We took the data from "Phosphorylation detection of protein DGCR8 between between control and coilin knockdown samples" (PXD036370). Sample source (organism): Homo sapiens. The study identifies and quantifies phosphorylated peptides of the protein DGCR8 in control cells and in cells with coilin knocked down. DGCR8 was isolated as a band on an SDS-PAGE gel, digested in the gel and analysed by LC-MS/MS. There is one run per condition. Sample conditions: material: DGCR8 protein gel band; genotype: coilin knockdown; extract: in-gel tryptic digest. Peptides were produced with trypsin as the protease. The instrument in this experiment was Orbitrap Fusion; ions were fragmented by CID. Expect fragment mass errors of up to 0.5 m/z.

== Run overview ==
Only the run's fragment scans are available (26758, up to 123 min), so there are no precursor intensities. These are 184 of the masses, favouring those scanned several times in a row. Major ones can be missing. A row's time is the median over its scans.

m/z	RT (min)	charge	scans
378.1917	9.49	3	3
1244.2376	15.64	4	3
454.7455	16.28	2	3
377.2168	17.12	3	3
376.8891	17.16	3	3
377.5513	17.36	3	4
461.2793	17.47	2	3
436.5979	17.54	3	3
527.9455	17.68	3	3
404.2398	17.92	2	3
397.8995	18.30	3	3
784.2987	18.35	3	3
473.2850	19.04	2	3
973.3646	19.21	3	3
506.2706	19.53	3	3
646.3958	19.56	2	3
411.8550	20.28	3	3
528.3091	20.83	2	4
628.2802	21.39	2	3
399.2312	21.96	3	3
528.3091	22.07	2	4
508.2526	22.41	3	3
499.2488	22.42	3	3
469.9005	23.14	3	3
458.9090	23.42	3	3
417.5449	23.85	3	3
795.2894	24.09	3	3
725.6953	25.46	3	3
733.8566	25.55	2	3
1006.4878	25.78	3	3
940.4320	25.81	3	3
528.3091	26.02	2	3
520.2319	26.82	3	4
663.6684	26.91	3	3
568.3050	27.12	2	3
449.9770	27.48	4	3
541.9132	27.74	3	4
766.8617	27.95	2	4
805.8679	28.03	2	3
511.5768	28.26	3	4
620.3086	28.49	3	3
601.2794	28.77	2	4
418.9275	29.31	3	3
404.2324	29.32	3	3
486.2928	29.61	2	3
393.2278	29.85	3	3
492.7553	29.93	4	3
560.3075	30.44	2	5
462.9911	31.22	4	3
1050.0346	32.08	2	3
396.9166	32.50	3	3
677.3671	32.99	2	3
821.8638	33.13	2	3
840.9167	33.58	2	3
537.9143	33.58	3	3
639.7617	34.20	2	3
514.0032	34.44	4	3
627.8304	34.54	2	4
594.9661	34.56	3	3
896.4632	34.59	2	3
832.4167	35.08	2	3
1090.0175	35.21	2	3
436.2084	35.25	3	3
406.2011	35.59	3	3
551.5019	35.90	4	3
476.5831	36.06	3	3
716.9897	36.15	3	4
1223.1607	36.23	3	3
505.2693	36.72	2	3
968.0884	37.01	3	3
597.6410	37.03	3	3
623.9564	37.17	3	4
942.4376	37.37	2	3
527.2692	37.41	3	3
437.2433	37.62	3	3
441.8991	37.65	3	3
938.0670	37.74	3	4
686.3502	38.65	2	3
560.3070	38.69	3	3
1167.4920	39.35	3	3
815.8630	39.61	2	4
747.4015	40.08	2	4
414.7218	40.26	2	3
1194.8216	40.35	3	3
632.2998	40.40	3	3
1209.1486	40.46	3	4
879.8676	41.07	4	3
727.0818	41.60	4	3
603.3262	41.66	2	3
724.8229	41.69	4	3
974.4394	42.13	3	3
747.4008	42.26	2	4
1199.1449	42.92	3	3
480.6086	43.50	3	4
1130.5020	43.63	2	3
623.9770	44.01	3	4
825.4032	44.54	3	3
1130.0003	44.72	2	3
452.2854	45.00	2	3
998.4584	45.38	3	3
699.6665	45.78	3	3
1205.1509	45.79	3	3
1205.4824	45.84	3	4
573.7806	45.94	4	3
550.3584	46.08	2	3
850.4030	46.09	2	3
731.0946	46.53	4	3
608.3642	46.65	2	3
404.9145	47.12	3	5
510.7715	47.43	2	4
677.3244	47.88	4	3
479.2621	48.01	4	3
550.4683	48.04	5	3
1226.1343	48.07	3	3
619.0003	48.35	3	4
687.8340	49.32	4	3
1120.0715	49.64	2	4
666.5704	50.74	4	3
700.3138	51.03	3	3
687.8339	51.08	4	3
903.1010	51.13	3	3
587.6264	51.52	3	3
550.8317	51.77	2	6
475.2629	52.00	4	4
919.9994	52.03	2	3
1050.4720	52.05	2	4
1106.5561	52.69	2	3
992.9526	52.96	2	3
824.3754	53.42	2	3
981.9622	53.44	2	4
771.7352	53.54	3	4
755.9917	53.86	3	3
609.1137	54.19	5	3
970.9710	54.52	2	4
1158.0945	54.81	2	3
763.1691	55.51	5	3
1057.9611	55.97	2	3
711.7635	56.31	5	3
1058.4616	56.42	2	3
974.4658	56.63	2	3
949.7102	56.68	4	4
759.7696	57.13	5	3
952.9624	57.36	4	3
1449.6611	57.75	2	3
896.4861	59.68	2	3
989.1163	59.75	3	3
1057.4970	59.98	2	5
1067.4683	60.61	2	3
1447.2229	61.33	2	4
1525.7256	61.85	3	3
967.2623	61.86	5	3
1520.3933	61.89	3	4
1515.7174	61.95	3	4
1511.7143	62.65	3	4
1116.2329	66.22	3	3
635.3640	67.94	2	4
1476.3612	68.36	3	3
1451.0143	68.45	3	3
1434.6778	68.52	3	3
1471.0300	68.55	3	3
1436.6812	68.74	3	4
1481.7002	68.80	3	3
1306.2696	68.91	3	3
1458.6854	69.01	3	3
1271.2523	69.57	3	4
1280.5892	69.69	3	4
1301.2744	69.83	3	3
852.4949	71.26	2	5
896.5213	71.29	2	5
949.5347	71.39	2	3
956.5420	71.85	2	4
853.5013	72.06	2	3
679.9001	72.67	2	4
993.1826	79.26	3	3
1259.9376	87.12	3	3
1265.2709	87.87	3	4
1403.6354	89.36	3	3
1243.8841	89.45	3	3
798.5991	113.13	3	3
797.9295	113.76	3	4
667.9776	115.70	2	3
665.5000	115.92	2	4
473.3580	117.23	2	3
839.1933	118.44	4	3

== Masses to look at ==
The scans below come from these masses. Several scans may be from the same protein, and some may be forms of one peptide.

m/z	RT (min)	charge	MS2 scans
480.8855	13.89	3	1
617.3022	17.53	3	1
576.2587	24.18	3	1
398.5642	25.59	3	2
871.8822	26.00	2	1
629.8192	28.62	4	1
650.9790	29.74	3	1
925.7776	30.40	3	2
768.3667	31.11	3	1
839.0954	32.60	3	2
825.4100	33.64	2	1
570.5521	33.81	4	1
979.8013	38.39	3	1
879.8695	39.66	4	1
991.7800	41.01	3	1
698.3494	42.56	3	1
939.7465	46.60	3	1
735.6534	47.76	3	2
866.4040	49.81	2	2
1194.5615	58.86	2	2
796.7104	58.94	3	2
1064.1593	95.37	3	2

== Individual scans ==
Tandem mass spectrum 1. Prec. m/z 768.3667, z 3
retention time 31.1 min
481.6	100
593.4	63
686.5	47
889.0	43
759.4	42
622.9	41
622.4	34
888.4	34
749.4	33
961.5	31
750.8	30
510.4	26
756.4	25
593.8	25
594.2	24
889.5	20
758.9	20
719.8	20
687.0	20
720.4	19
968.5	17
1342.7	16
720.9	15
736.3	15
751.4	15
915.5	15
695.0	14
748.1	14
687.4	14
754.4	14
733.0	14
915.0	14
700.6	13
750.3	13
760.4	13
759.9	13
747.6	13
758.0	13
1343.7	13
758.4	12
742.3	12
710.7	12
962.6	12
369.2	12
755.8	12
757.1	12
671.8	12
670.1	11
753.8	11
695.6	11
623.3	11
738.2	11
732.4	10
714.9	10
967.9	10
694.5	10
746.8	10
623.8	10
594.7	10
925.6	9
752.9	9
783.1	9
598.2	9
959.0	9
Proposed sequence: AAAPQAW(ox)AGPM(ox)EEPPQAQAPPR
Match confidence: 30%
Next best: AAAP(ox)QAWAGPM(ox)EEPPQAQAPPR (5%); something else (65%)
Positional isomers that this scan does not fully resolve.
Source protein: Drebrin (DBN1, Q16643), if the peptide is right
Peak annotations for the first candidate: 369.2 = y3+; 481.6 = y9++; 510.4 = b6+; 671.8 = b13++; 720.4 = b14++; 732.4 = y13++; 749.4 = y7-H2O+; 750.3 = y7-H2O+ isotope; 959.0 = b19-H2O++; 961.5 = y9+; 962.6 = y9+ isotope; 967.9 = b19++; 1342.7 = b13+; 1343.7 = b13+ isotope

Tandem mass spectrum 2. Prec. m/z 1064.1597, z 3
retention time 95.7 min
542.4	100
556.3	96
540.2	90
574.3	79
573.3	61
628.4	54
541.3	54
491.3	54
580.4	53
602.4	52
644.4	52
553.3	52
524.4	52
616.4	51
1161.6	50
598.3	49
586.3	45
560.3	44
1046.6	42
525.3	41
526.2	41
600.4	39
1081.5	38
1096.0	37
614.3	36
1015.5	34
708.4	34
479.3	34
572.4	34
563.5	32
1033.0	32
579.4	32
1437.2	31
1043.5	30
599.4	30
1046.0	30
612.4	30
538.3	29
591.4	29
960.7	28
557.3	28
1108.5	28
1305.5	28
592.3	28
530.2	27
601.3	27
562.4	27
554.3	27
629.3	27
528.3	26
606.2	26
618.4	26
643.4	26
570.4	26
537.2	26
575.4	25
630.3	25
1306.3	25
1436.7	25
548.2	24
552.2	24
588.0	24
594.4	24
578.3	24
Proposed sequence: no confident match

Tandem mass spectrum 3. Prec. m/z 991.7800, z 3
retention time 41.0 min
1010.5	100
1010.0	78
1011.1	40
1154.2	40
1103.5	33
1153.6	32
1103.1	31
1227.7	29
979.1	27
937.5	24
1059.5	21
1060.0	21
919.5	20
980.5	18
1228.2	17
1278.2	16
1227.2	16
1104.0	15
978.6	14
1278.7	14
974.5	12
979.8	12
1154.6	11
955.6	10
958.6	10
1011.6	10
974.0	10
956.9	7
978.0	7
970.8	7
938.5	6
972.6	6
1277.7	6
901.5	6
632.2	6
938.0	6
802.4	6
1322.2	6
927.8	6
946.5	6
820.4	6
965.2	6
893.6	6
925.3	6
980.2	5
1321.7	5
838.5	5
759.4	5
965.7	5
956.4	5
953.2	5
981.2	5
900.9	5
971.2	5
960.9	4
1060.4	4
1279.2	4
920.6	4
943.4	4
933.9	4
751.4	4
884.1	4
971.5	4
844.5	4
Proposed sequence: SSASSTFTSVPSM(ox)GIGMM(diox)FSTPTDNTKR
Match confidence: 25%
Next best: SSASSTFTSVPSM(ox)GIGM(diox)MFSTPTDNTKR (10%); something else (65%)
Positional isomers that this scan does not fully resolve.
Source protein: SCY1-like protein 2 (SCYL2, Q6P3W7), if the peptide is right
Peak annotations for the first candidate: 751.4 = b8-H2O+; 844.5 = y15++; 937.5 = b10-H2O+; 955.6 = b10+; 956.4 = b10+ isotope; 978.0 = b19++; 1010.0 = y18++; 1059.5 = y19++; 1103.1 = y20++; 1153.6 = y21++; 1227.2 = y22++; 1277.7 = y23++

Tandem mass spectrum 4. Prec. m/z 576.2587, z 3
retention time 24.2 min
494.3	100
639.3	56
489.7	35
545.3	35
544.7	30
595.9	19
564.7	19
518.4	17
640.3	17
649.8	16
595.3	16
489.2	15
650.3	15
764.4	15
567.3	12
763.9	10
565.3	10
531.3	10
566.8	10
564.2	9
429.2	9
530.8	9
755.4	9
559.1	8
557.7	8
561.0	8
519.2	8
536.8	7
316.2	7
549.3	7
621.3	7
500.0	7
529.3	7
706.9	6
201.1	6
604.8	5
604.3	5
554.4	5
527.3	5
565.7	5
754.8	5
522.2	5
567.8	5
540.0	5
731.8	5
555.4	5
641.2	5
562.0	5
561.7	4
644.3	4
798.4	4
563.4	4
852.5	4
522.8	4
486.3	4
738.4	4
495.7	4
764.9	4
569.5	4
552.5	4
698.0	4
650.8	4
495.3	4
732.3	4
Proposed sequence: SLDIGNQM(ox)NVSEEM(ox)K
Match confidence: 99%
Source protein: SCY1-like protein 2 (SCYL2, Q6P3W7)
Peak annotations: 201.1 = b2+; 316.2 = b3+; 429.2 = b4+; 486.3 = b5+; 544.7 = b10++; 564.7 = y9++; 639.3 = y5+; 640.3 = y5+ isotope; 649.8 = y11++; 738.4 = y6+; 763.9 = y13++; 852.5 = y7+

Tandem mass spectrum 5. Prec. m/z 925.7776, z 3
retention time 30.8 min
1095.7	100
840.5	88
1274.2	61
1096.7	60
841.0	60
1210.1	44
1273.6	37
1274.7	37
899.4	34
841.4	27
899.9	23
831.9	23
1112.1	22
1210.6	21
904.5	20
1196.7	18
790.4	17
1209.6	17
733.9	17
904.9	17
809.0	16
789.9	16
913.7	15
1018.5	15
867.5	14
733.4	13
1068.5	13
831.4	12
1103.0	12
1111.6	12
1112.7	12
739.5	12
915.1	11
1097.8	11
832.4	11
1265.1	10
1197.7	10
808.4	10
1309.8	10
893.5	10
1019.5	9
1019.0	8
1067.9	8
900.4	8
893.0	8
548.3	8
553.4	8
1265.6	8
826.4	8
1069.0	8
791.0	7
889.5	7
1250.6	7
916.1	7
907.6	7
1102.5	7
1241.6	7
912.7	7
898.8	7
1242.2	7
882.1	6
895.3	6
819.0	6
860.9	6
Proposed sequence: MC(cam)KRNEFESVLALVAYYQMEHR at M+1
Match confidence: 45%
Next best: something else (55%)
Source protein: NCK-interacting protein with SH3 domain (NCKIPSD, Q9NZQ3), if the peptide is right
Peak annotations: 733.4 = b12++; 790.4 = b13++; 840.5 = y14++; 882.1 = y21+++; 904.9 = y15++; 1095.7 = b8+; 1096.7 = b8+ isotope; 1196.7 = y9+; 1197.7 = y9+ isotope; 1242.2 = y20++; 1309.8 = y10+

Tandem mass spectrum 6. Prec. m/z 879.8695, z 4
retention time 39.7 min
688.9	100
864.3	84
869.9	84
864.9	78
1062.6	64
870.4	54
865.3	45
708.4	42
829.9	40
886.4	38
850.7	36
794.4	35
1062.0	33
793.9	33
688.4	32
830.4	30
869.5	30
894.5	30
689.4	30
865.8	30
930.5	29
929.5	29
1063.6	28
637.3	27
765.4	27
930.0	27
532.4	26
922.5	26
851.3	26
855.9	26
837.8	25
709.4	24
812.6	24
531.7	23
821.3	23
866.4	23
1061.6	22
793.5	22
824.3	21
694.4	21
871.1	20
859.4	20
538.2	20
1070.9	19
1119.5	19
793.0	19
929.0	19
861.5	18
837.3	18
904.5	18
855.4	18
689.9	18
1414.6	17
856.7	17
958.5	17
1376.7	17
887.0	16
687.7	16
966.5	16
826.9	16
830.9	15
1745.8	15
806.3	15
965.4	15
Proposed sequence: LSEDEWTSQAHPGYGAGTGLLAWMEC(cam)C(cam)C(cam)VSSG
Match confidence: 60%
Next best: something else (40%)
Source protein: Gem-associated protein 4 (GEMIN4, P57678), if the peptide is right
Peak annotations: 829.9 = b15++; 861.5 = b7+; 930.5 = b8-H2O+; 958.5 = y8+; 1119.5 = a10+

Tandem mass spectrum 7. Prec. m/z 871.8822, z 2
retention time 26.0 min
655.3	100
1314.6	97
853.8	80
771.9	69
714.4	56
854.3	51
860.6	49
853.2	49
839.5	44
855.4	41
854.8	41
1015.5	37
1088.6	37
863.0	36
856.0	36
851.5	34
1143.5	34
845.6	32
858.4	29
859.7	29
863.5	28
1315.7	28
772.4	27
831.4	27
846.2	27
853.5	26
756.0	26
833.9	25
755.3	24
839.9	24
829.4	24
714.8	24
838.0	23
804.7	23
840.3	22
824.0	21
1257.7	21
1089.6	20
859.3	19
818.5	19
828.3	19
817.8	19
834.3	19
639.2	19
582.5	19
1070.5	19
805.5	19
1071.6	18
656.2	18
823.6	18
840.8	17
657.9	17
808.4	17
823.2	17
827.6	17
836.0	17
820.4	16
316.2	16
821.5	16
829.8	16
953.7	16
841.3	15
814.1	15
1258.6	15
Against scan 4, the neutral mass is about 16.00 Da heavier. Shared peaks include scan 4's b3+. Moved by the same mass, divided by the ion's charge: that scan's y5+ to 655.3, y11++ to 657.9, y13++ to 771.9.
Proposed sequence: SLDIGNQM(ox)NVSEEM(diox)K
Match confidence: 85%
Next best: something else (15%)
Source protein: SCY1-like protein 2 (SCYL2, Q6P3W7)
Peak annotations: 316.2 = b3+; 655.3 = y5+; 656.2 = y5+ isotope; 657.9 = y11++; 714.4 = y12++; 771.9 = y13++; 858.4 = b8-NH3+; 859.3 = b8-NH3+ isotope; 863.0 = precursor-H2O++; 1015.5 = y8+; 1070.5 = b10-H2O+; 1088.6 = b10+; 1089.6 = b10+ isotope; 1143.5 = y9+; 1257.7 = y10+; 1258.6 = y10+ isotope; 1314.6 = y11+; 1315.7 = y11+ isotope

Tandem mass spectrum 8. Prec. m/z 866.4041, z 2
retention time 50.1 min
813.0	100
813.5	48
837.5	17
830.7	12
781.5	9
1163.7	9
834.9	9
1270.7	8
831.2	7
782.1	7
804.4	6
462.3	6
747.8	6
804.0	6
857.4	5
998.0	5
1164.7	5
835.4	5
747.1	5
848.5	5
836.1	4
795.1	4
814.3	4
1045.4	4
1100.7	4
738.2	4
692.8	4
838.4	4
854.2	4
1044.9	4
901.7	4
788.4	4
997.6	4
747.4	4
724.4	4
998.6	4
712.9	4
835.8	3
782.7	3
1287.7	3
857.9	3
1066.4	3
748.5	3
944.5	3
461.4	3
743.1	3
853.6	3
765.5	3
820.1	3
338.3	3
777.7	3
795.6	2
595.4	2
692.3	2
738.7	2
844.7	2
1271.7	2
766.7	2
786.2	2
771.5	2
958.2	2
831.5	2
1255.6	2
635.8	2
Proposed sequence: LSFNPTQLEEQC(cam)H(ox)I
Match confidence: 40%
Next best: something else (60%)
Source protein: Beta-lactoglobulin (LGB, P02754, Bos taurus), a common contaminant, if the peptide is right
Peak annotations: 462.3 = b4+; 771.5 = b7-NH3+; 788.4 = b7+; 813.5 = y6-H2O+; 901.7 = b8+; 944.5 = y7+; 1270.7 = y10+; 1271.7 = y10+ isotope; 1287.7 = b11+

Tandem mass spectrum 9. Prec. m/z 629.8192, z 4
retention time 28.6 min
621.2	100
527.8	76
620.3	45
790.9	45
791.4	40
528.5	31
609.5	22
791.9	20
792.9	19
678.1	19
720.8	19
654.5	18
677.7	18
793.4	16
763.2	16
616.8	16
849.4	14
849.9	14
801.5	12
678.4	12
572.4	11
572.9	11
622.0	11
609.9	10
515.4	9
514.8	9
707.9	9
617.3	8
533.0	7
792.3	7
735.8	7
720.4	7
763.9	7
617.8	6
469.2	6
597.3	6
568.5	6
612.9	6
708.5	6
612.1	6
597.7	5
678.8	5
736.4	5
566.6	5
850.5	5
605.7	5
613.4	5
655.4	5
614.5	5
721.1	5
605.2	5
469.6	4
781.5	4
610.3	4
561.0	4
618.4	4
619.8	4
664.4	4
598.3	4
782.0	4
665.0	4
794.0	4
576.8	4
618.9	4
Proposed sequence: QTQQRPTDM(ox)SALN(deam)NLFGPQKPK
Match confidence: 60%
Next best: QTQQRPTDM(ox)SALNN(deam)LFGPQKPK (30%)
Positional isomers that this scan does not fully resolve.
Source protein: SCY1-like protein 2 (SCYL2, Q6P3W7)
Peak annotations for the first candidate: 514.8 = y9++; 572.4 = y10++; 597.3 = y5+; 654.5 = y6+; 655.4 = y6+ isotope; 707.9 = y13++; 790.9 = b21+++; 801.5 = y7+

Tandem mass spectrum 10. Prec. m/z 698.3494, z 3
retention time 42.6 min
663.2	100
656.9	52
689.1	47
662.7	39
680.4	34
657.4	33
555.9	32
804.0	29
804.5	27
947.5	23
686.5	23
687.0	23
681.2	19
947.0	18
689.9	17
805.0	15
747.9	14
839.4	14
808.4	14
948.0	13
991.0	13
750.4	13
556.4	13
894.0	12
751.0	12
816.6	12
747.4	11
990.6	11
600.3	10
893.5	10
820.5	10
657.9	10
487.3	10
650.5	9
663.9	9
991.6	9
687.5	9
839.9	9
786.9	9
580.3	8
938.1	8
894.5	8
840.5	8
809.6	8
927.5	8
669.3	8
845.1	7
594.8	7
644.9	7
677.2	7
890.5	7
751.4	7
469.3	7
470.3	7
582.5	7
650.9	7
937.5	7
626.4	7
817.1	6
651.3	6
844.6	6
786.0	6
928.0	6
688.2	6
Proposed sequence: ISNTAISISDH(ox)TALAQFC(cam)K
Match confidence: 30%
Next best: something else (70%)
Source protein: Trifunctional purine biosynthetic protein adenosine-3 (GART, P22102), if the peptide is right
Peak annotations: 469.3 = b5-H2O+; 487.3 = b5+; 600.3 = b6+; 669.3 = b7-H2O+; 747.4 = y13++ or b15-H2O++; 804.0 = y14++; 839.4 = y15++; 894.0 = b17++; 947.0 = y17++; 990.6 = y18++

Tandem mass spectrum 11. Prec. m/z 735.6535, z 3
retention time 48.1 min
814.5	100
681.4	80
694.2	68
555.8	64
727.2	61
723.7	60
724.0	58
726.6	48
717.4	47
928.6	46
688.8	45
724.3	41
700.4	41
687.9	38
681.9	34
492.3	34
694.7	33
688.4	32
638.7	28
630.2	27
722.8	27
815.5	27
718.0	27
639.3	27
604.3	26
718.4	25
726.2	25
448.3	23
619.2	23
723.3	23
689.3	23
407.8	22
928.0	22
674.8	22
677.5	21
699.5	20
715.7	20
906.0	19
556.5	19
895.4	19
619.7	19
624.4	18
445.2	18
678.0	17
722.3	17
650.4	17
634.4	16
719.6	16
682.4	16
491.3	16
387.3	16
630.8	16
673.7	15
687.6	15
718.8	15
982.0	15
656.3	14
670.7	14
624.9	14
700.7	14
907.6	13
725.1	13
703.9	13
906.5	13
Proposed sequence: IM(diox)GFDFC(cam)VSSTNPSEQEPK
Match confidence: 35%
Next best: something else (65%)
Source protein: SCY1-like protein 2 (SCYL2, Q6P3W7), if the peptide is right
Peak annotations: 630.2 = y5+ or b11-H2O++; 639.3 = b11++; 717.4 = y6+; 814.5 = y7+; 815.5 = y7+ isotope; 928.6 = y8+

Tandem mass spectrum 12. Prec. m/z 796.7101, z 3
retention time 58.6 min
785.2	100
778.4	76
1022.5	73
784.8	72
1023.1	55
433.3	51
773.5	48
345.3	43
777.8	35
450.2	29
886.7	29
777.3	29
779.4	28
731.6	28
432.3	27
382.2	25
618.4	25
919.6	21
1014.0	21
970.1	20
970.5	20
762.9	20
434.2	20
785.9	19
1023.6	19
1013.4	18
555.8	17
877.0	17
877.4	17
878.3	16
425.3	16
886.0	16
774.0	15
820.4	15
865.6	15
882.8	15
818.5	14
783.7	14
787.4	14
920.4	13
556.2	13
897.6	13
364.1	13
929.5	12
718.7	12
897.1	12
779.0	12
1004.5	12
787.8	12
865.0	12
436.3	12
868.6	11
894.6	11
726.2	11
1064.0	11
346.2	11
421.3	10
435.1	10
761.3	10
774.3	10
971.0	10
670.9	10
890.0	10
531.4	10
Proposed sequence: DLTDTLM(ox)DNM(ox)SSLTSLSVSTPK
Match confidence: 90%
Source protein: SCY1-like protein 2 (SCYL2, Q6P3W7)
Peak annotations: 345.3 = y3+; 432.3 = y4+; 531.4 = y5+; 618.4 = y6+; 731.6 = y7+; 778.4 = a7+; 818.5 = y8+; 865.6 = y16++; 886.0 = b16++; 919.6 = y9+; 929.5 = b17++; 1022.5 = b19++

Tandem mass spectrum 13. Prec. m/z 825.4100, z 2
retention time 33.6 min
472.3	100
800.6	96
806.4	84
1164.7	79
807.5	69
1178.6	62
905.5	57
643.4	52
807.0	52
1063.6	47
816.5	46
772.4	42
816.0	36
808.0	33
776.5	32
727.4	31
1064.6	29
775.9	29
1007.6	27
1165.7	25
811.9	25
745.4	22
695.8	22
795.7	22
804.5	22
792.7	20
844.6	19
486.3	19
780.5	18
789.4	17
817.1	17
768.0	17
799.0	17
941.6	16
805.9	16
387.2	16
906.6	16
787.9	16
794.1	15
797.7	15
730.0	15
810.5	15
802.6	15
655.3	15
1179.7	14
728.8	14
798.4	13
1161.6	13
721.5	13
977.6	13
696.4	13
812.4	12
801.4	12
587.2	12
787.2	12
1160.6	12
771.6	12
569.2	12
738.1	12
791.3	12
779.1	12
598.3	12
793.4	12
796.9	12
Proposed sequence: VTADVTSAVM(diox)GNPVTR
Match confidence: 90%
Source protein: SCY1-like protein 2 (SCYL2, Q6P3W7)
Peak annotations: 387.2 = b4+; 472.3 = y4+; 486.3 = b5+; 569.2 = b6-H2O+; 587.2 = b6+; 643.4 = y6+; 727.4 = b8-H2O+; 745.4 = b8+; 775.9 = y15++; 789.4 = y7-NH3+; 806.4 = y7+; 816.5 = precursor-H2O++; 844.6 = b9+; 905.5 = y8+; 906.6 = y8+ isotope; 1007.6 = b10+; 1063.6 = y10+; 1160.6 = b12-H2O+; 1161.6 = b12-NH3+; 1164.7 = y11+; 1165.7 = y11+ isotope; 1178.6 = b12+; 1179.7 = b12+ isotope

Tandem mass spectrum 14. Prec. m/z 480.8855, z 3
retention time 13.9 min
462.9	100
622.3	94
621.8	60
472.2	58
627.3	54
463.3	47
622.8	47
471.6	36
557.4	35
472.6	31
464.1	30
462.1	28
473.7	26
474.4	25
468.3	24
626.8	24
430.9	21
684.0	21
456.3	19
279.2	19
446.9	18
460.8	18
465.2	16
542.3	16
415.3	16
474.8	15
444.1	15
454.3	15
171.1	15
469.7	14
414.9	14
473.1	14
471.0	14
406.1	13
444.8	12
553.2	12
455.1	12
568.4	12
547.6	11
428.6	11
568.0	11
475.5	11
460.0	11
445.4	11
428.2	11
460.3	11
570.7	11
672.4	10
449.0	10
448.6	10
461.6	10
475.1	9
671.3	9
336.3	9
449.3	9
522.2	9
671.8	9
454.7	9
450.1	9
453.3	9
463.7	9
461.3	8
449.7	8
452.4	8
Proposed sequence: unassigned

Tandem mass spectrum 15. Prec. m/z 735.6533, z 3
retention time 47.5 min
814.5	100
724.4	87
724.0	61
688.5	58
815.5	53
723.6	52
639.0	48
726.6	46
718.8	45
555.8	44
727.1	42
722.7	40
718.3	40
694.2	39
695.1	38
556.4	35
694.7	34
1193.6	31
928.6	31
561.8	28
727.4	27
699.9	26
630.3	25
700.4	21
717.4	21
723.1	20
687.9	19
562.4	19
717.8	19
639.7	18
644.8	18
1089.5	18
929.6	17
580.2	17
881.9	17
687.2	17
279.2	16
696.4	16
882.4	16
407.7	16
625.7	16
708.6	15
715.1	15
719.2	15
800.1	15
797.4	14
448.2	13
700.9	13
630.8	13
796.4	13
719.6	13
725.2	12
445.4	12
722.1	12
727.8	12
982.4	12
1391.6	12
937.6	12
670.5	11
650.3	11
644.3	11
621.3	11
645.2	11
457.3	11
Proposed sequence: IM(diox)GFDFC(cam)VSSTNPSEQEPK
Match confidence: 35%
Next best: something else (65%)
Source protein: SCY1-like protein 2 (SCYL2, Q6P3W7), if the peptide is right
Peak annotations: 407.7 = y7++; 630.3 = y5+; 639.7 = b11++; 696.4 = b12++; 700.4 = y6-NH3+; 717.4 = y6+; 796.4 = y7-H2O+ or y14-H2O++; 797.4 = y7-NH3+; 814.5 = y7+; 815.5 = y7+ isotope; 928.6 = y8+; 929.6 = y8+ isotope; 1089.5 = b9+; 1391.6 = b12+

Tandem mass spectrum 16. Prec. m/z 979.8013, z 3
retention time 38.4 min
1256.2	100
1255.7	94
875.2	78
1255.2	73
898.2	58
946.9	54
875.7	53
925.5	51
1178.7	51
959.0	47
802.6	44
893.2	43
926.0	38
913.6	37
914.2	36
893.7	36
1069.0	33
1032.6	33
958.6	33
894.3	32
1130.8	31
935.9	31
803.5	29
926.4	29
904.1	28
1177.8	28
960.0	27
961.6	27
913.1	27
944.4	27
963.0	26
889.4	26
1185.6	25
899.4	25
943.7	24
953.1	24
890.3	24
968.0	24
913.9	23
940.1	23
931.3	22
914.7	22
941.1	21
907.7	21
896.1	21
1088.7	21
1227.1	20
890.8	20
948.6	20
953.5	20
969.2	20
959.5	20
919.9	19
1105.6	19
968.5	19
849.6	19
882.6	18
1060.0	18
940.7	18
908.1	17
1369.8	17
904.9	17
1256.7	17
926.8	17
Proposed sequence: SLDIGNQM(ox)NVSEEM(ox)KVTNIGNQQIDK
Match confidence: 60%
Next best: something else (40%)
Source protein: SCY1-like protein 2 (SCYL2, Q6P3W7), if the peptide is right
Peak annotations: 802.6 = y7+; 803.5 = y7+ isotope; 875.2 = y23+++; 875.7 = b8+; 913.6 = y24+++; 925.5 = y16++; 1088.7 = b10+; 1105.6 = y19++; 1130.8 = y10+; 1255.2 = y22++

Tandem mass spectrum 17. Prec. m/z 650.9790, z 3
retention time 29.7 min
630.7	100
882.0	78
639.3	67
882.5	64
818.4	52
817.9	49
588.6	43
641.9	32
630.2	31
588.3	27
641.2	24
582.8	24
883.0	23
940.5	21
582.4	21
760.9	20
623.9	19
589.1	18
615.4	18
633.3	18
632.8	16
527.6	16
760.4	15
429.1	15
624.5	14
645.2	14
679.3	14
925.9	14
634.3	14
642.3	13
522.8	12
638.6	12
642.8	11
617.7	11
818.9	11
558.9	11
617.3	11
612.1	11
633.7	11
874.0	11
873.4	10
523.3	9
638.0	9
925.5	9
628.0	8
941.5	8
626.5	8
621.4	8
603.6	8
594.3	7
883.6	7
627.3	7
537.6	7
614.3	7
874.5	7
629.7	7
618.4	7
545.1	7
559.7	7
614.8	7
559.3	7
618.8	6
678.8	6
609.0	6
Proposed sequence: TSQDYQALTVHDNLAM(ox)K
Match confidence: 45%
Next best: TSQDYQALTVH(ox)DNLAMK (25%); something else (30%)
Positional isomers that this scan does not fully resolve.
Source protein: Condensin complex subunit 3 (NCAPG, Q9BPX3), if the peptide is right
Peak annotations for the first candidate: 522.8 = y9++; 588.6 = y15+++; 614.8 = y11++; 645.2 = precursor-H2O+++; 678.8 = y12++; 760.4 = y13++; 817.9 = y14++; 882.0 = y15++; 925.5 = y16++ or y8-H2O+

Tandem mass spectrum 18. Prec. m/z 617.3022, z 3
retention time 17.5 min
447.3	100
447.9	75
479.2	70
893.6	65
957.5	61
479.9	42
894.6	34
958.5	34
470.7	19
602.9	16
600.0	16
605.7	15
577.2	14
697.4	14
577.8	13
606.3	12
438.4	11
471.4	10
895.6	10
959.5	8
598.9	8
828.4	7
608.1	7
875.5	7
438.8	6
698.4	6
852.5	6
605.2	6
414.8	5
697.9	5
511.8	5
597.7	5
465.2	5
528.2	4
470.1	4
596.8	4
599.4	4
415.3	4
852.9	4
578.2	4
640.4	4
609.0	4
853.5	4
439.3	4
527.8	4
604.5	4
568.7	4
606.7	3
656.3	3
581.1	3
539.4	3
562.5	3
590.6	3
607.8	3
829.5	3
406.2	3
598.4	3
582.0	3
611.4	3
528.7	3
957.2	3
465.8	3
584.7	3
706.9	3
Proposed sequence: LREDENAEPVGTTYQK
Match confidence: 99%
Source protein: Drebrin (DBN1, Q16643)
Peak annotations: 438.4 = y3+; 447.3 = y8++; 479.2 = b8++; 511.8 = y9++; 539.4 = y4+; 577.2 = b10++; 605.7 = b11++; 640.4 = y5+; 697.4 = y6+; 706.9 = b13++; 828.4 = b7+; 829.5 = b7+ isotope; 852.5 = b15++; 893.6 = y8+; 894.6 = y8+ isotope; 957.5 = b8+; 958.5 = b8+ isotope

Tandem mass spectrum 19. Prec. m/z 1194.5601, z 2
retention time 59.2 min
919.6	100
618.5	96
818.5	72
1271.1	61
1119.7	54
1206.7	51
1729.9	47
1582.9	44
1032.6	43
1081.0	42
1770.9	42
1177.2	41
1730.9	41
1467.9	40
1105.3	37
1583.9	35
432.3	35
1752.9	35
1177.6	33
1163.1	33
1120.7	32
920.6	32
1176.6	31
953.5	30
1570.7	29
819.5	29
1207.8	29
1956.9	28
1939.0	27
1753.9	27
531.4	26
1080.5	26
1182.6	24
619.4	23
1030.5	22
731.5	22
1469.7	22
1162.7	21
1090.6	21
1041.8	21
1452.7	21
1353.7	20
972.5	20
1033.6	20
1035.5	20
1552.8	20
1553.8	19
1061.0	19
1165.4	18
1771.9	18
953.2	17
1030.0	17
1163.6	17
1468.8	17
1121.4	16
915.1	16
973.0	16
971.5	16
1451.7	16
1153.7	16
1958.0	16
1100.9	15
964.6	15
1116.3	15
Same neutral mass as scan 12, at another charge. Shared peaks include scan 12's y4+, y5+, y6+, y7+, y8+ and y9+.
Proposed sequence: DLTDTLM(ox)DNM(ox)SSLTSLSVSTPK
Match confidence: 99%
Source protein: SCY1-like protein 2 (SCYL2, Q6P3W7)
Peak annotations: 432.3 = y4+; 531.4 = y5+; 618.5 = y6+; 619.4 = y6+ isotope; 731.5 = y7+; 818.5 = y8+; 819.5 = y8+ isotope; 919.6 = y9+; 920.6 = y9+ isotope; 972.5 = y18++; 1030.0 = y19++; 1032.6 = y10+; 1033.6 = y10+ isotope; 1035.5 = b9+; 1080.5 = y20++; 1119.7 = y11+; 1120.7 = y11+ isotope; 1165.4 = b10-NH3+; 1182.6 = b10+; 1206.7 = y12+; 1207.8 = y12+ isotope; 1353.7 = y13+; 1451.7 = b13-H2O+; 1452.7 = b13-NH3+; 1467.9 = y14+; 1468.8 = y14+ isotope; 1469.7 = b13+; 1552.8 = b14-H2O+; 1570.7 = b14+; 1582.9 = y15+; 1583.9 = y15+ isotope; 1729.9 = y16+; 1730.9 = y16+ isotope; 1752.9 = b16-H2O+; 1753.9 = b16-H2O+ isotope; 1770.9 = b16+; 1771.9 = b16+ isotope; 1939.0 = b18-H2O+; 1956.9 = b18+; 1958.0 = b18+ isotope

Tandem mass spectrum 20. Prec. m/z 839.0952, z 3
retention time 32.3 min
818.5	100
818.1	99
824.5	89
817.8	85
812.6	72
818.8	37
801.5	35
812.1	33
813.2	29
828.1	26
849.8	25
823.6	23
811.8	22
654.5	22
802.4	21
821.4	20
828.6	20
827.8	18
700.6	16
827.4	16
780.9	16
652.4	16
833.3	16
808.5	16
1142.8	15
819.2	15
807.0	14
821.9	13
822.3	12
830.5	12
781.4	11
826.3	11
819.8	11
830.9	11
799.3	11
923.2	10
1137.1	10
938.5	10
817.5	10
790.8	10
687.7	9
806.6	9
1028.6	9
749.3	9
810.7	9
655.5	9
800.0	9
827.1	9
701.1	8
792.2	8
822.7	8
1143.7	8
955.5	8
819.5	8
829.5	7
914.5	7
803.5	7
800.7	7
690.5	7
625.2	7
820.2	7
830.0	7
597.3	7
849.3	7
Proposed sequence: QTQQRPTDM(ox)SALNNLFGPQKPK
Match confidence: 90%
Source protein: SCY1-like protein 2 (SCYL2, Q6P3W7)
Peak annotations: 597.3 = y5+; 654.5 = y6+; 655.5 = y6+ isotope; 780.9 = y14++; 801.5 = y7+; 802.4 = y7+ isotope; 833.3 = precursor-H2O+++; 914.5 = y8+; 938.5 = b8-NH3+; 955.5 = b8+; 1028.6 = y9+; 1142.8 = y10+

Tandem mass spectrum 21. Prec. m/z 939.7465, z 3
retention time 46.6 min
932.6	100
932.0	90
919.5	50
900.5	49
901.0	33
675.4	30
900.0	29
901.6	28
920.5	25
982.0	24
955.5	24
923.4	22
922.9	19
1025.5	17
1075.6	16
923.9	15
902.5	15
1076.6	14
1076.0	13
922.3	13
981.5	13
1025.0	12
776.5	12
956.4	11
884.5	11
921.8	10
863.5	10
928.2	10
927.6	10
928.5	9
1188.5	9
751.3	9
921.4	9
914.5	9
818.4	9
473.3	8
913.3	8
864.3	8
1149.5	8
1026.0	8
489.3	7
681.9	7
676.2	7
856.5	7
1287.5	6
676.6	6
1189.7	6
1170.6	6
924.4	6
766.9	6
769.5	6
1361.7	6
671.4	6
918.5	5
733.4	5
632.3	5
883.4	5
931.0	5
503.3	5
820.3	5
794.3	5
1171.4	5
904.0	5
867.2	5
Proposed sequence: SSASSTFTSVPSM(ox)GIGMM(diox)FSTPTDNTK
Match confidence: 20%
Next best: SSASSTFTSVPSM(ox)GIGM(diox)MFSTPTDNTK (10%); something else (70%)
Positional isomers that this scan does not fully resolve.
Source protein: SCY1-like protein 2 (SCYL2, Q6P3W7), if the peptide is right
Peak annotations for the first candidate: 503.3 = b6-H2O+; 675.4 = y6+; 676.2 = y6+ isotope; 751.3 = b8-H2O+; 769.5 = b8+; 776.5 = y7+; 856.5 = b9+; 863.5 = y8+; 883.4 = y16++; 922.9 = y17-H2O++; 932.0 = y17++; 955.5 = b10+; 956.4 = b10+ isotope; 981.5 = y18++; 1025.0 = y19++; 1075.6 = y20++; 1287.5 = y11-NH3+; 1361.7 = y12+

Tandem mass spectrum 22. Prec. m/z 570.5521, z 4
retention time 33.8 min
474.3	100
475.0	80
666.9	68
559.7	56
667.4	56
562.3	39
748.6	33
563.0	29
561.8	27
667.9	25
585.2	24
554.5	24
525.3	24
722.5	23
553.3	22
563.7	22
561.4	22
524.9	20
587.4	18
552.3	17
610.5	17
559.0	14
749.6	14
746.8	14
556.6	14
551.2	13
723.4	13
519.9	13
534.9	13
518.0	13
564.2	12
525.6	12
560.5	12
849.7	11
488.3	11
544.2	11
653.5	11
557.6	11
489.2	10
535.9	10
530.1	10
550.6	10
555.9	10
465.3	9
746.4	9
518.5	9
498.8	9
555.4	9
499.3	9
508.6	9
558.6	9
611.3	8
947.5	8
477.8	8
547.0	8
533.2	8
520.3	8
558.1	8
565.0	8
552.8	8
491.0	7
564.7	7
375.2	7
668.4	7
Proposed sequence: HM(ox)NSVPQKPALIPQPTFTEK
Match confidence: 35%
Next best: H(ox)MNSVPQKPALIPQPTFTEK (5%); something else (60%)
Positional isomers that this scan does not fully resolve.
Source protein: Nuclear pore complex protein Nup107 (NUP107, P57740), if the peptide is right
Peak annotations for the first candidate: 474.3 = y8++; 491.0 = y13+++; 518.5 = b9++; 585.2 = b5+; 587.4 = y10++; 610.5 = b11++; 666.9 = b12++; 722.5 = y6+; 723.4 = y6+ isotope; 947.5 = y8+

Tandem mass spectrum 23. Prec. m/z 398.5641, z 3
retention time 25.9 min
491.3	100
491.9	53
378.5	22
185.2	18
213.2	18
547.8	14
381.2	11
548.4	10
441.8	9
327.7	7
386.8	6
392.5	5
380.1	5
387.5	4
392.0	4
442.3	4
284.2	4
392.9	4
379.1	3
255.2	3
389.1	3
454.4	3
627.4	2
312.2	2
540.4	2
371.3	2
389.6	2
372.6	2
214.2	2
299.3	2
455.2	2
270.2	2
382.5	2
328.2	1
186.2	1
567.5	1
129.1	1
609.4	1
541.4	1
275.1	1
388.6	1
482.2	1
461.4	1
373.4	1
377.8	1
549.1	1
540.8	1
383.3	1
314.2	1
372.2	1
Proposed sequence: VLVLDTDYKK
Match confidence: 99%
Source protein: Beta-lactoglobulin (LGB, P02754, Bos taurus), a common contaminant
Peak annotations: 185.2 = a2+; 213.2 = b2+; 284.2 = a3+; 312.2 = b3+; 327.7 = y5++; 378.5 = b7++; 441.8 = y7++; 491.3 = y8++; 540.4 = b5+; 547.8 = y9++

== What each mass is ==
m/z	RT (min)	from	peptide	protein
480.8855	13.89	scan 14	not assigned	-
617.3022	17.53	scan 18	LREDENAEPVGTTYQK	DBN1
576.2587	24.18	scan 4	SLDIGNQM(ox)NVSEEM(ox)K	SCYL2
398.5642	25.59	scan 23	VLVLDTDYKK	LGB of Bos taurus, a contaminant
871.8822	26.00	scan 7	SLDIGNQM(ox)NVSEEM(diox)K	SCYL2
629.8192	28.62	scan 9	QTQQRPTDM(ox)SALN(deam)NLFGPQKPK (site uncertain)	SCYL2
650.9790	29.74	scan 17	TSQDYQALTVHDNLAM(ox)K (only a guess)	NCAPG, if the peptide is right
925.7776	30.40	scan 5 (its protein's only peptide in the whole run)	MC(cam)KRNEFESVLALVAYYQMEHR at M+1 (only a guess)	NCKIPSD, if the peptide is right (rests on one peptide)
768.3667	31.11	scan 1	AAAPQAW(ox)AGPM(ox)EEPPQAQAPPR (only a guess)	DBN1, if the peptide is right
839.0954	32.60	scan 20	QTQQRPTDM(ox)SALNNLFGPQKPK	SCYL2
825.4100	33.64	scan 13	VTADVTSAVM(diox)GNPVTR	SCYL2
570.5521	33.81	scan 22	HM(ox)NSVPQKPALIPQPTFTEK (only a guess)	NUP107, if the peptide is right
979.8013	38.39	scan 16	SLDIGNQM(ox)NVSEEM(ox)KVTNIGNQQIDK (uncertain)	SCYL2, if the peptide is right
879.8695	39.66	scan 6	LSEDEWTSQAHPGYGAGTGLLAWMEC(cam)C(cam)C(cam)VSSG (uncertain)	GEMIN4, if the peptide is right
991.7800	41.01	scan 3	SSASSTFTSVPSM(ox)GIGMM(diox)FSTPTDNTKR (only a guess)	SCYL2, if the peptide is right
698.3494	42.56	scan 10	ISNTAISISDH(ox)TALAQFC(cam)K (only a guess)	GART, if the peptide is right
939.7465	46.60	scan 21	SSASSTFTSVPSM(ox)GIGMM(diox)FSTPTDNTK (only a guess)	SCYL2, if the peptide is right
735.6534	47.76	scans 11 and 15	IM(diox)GFDFC(cam)VSSTNPSEQEPK (only a guess)	SCYL2, if the peptide is right
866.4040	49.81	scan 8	LSFNPTQLEEQC(cam)H(ox)I (only a guess)	LGB of Bos taurus, a contaminant, if the peptide is right
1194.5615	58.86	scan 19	DLTDTLM(ox)DNM(ox)SSLTSLSVSTPK	SCYL2
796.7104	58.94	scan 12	DLTDTLM(ox)DNM(ox)SSLTSLSVSTPK	SCYL2
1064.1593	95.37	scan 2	not assigned	-

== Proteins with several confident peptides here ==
- Scans 4, 7, 9, 12, 13, 19 and 20: 4 peptides of SCY1-like protein 2 (SCYL2, Q6P3W7). These scans cover residues 15-30, 622-636, 718-739 and 829-850 of its 929 residues. Scans 3, 11, 15, 16 and 21 may belong here too.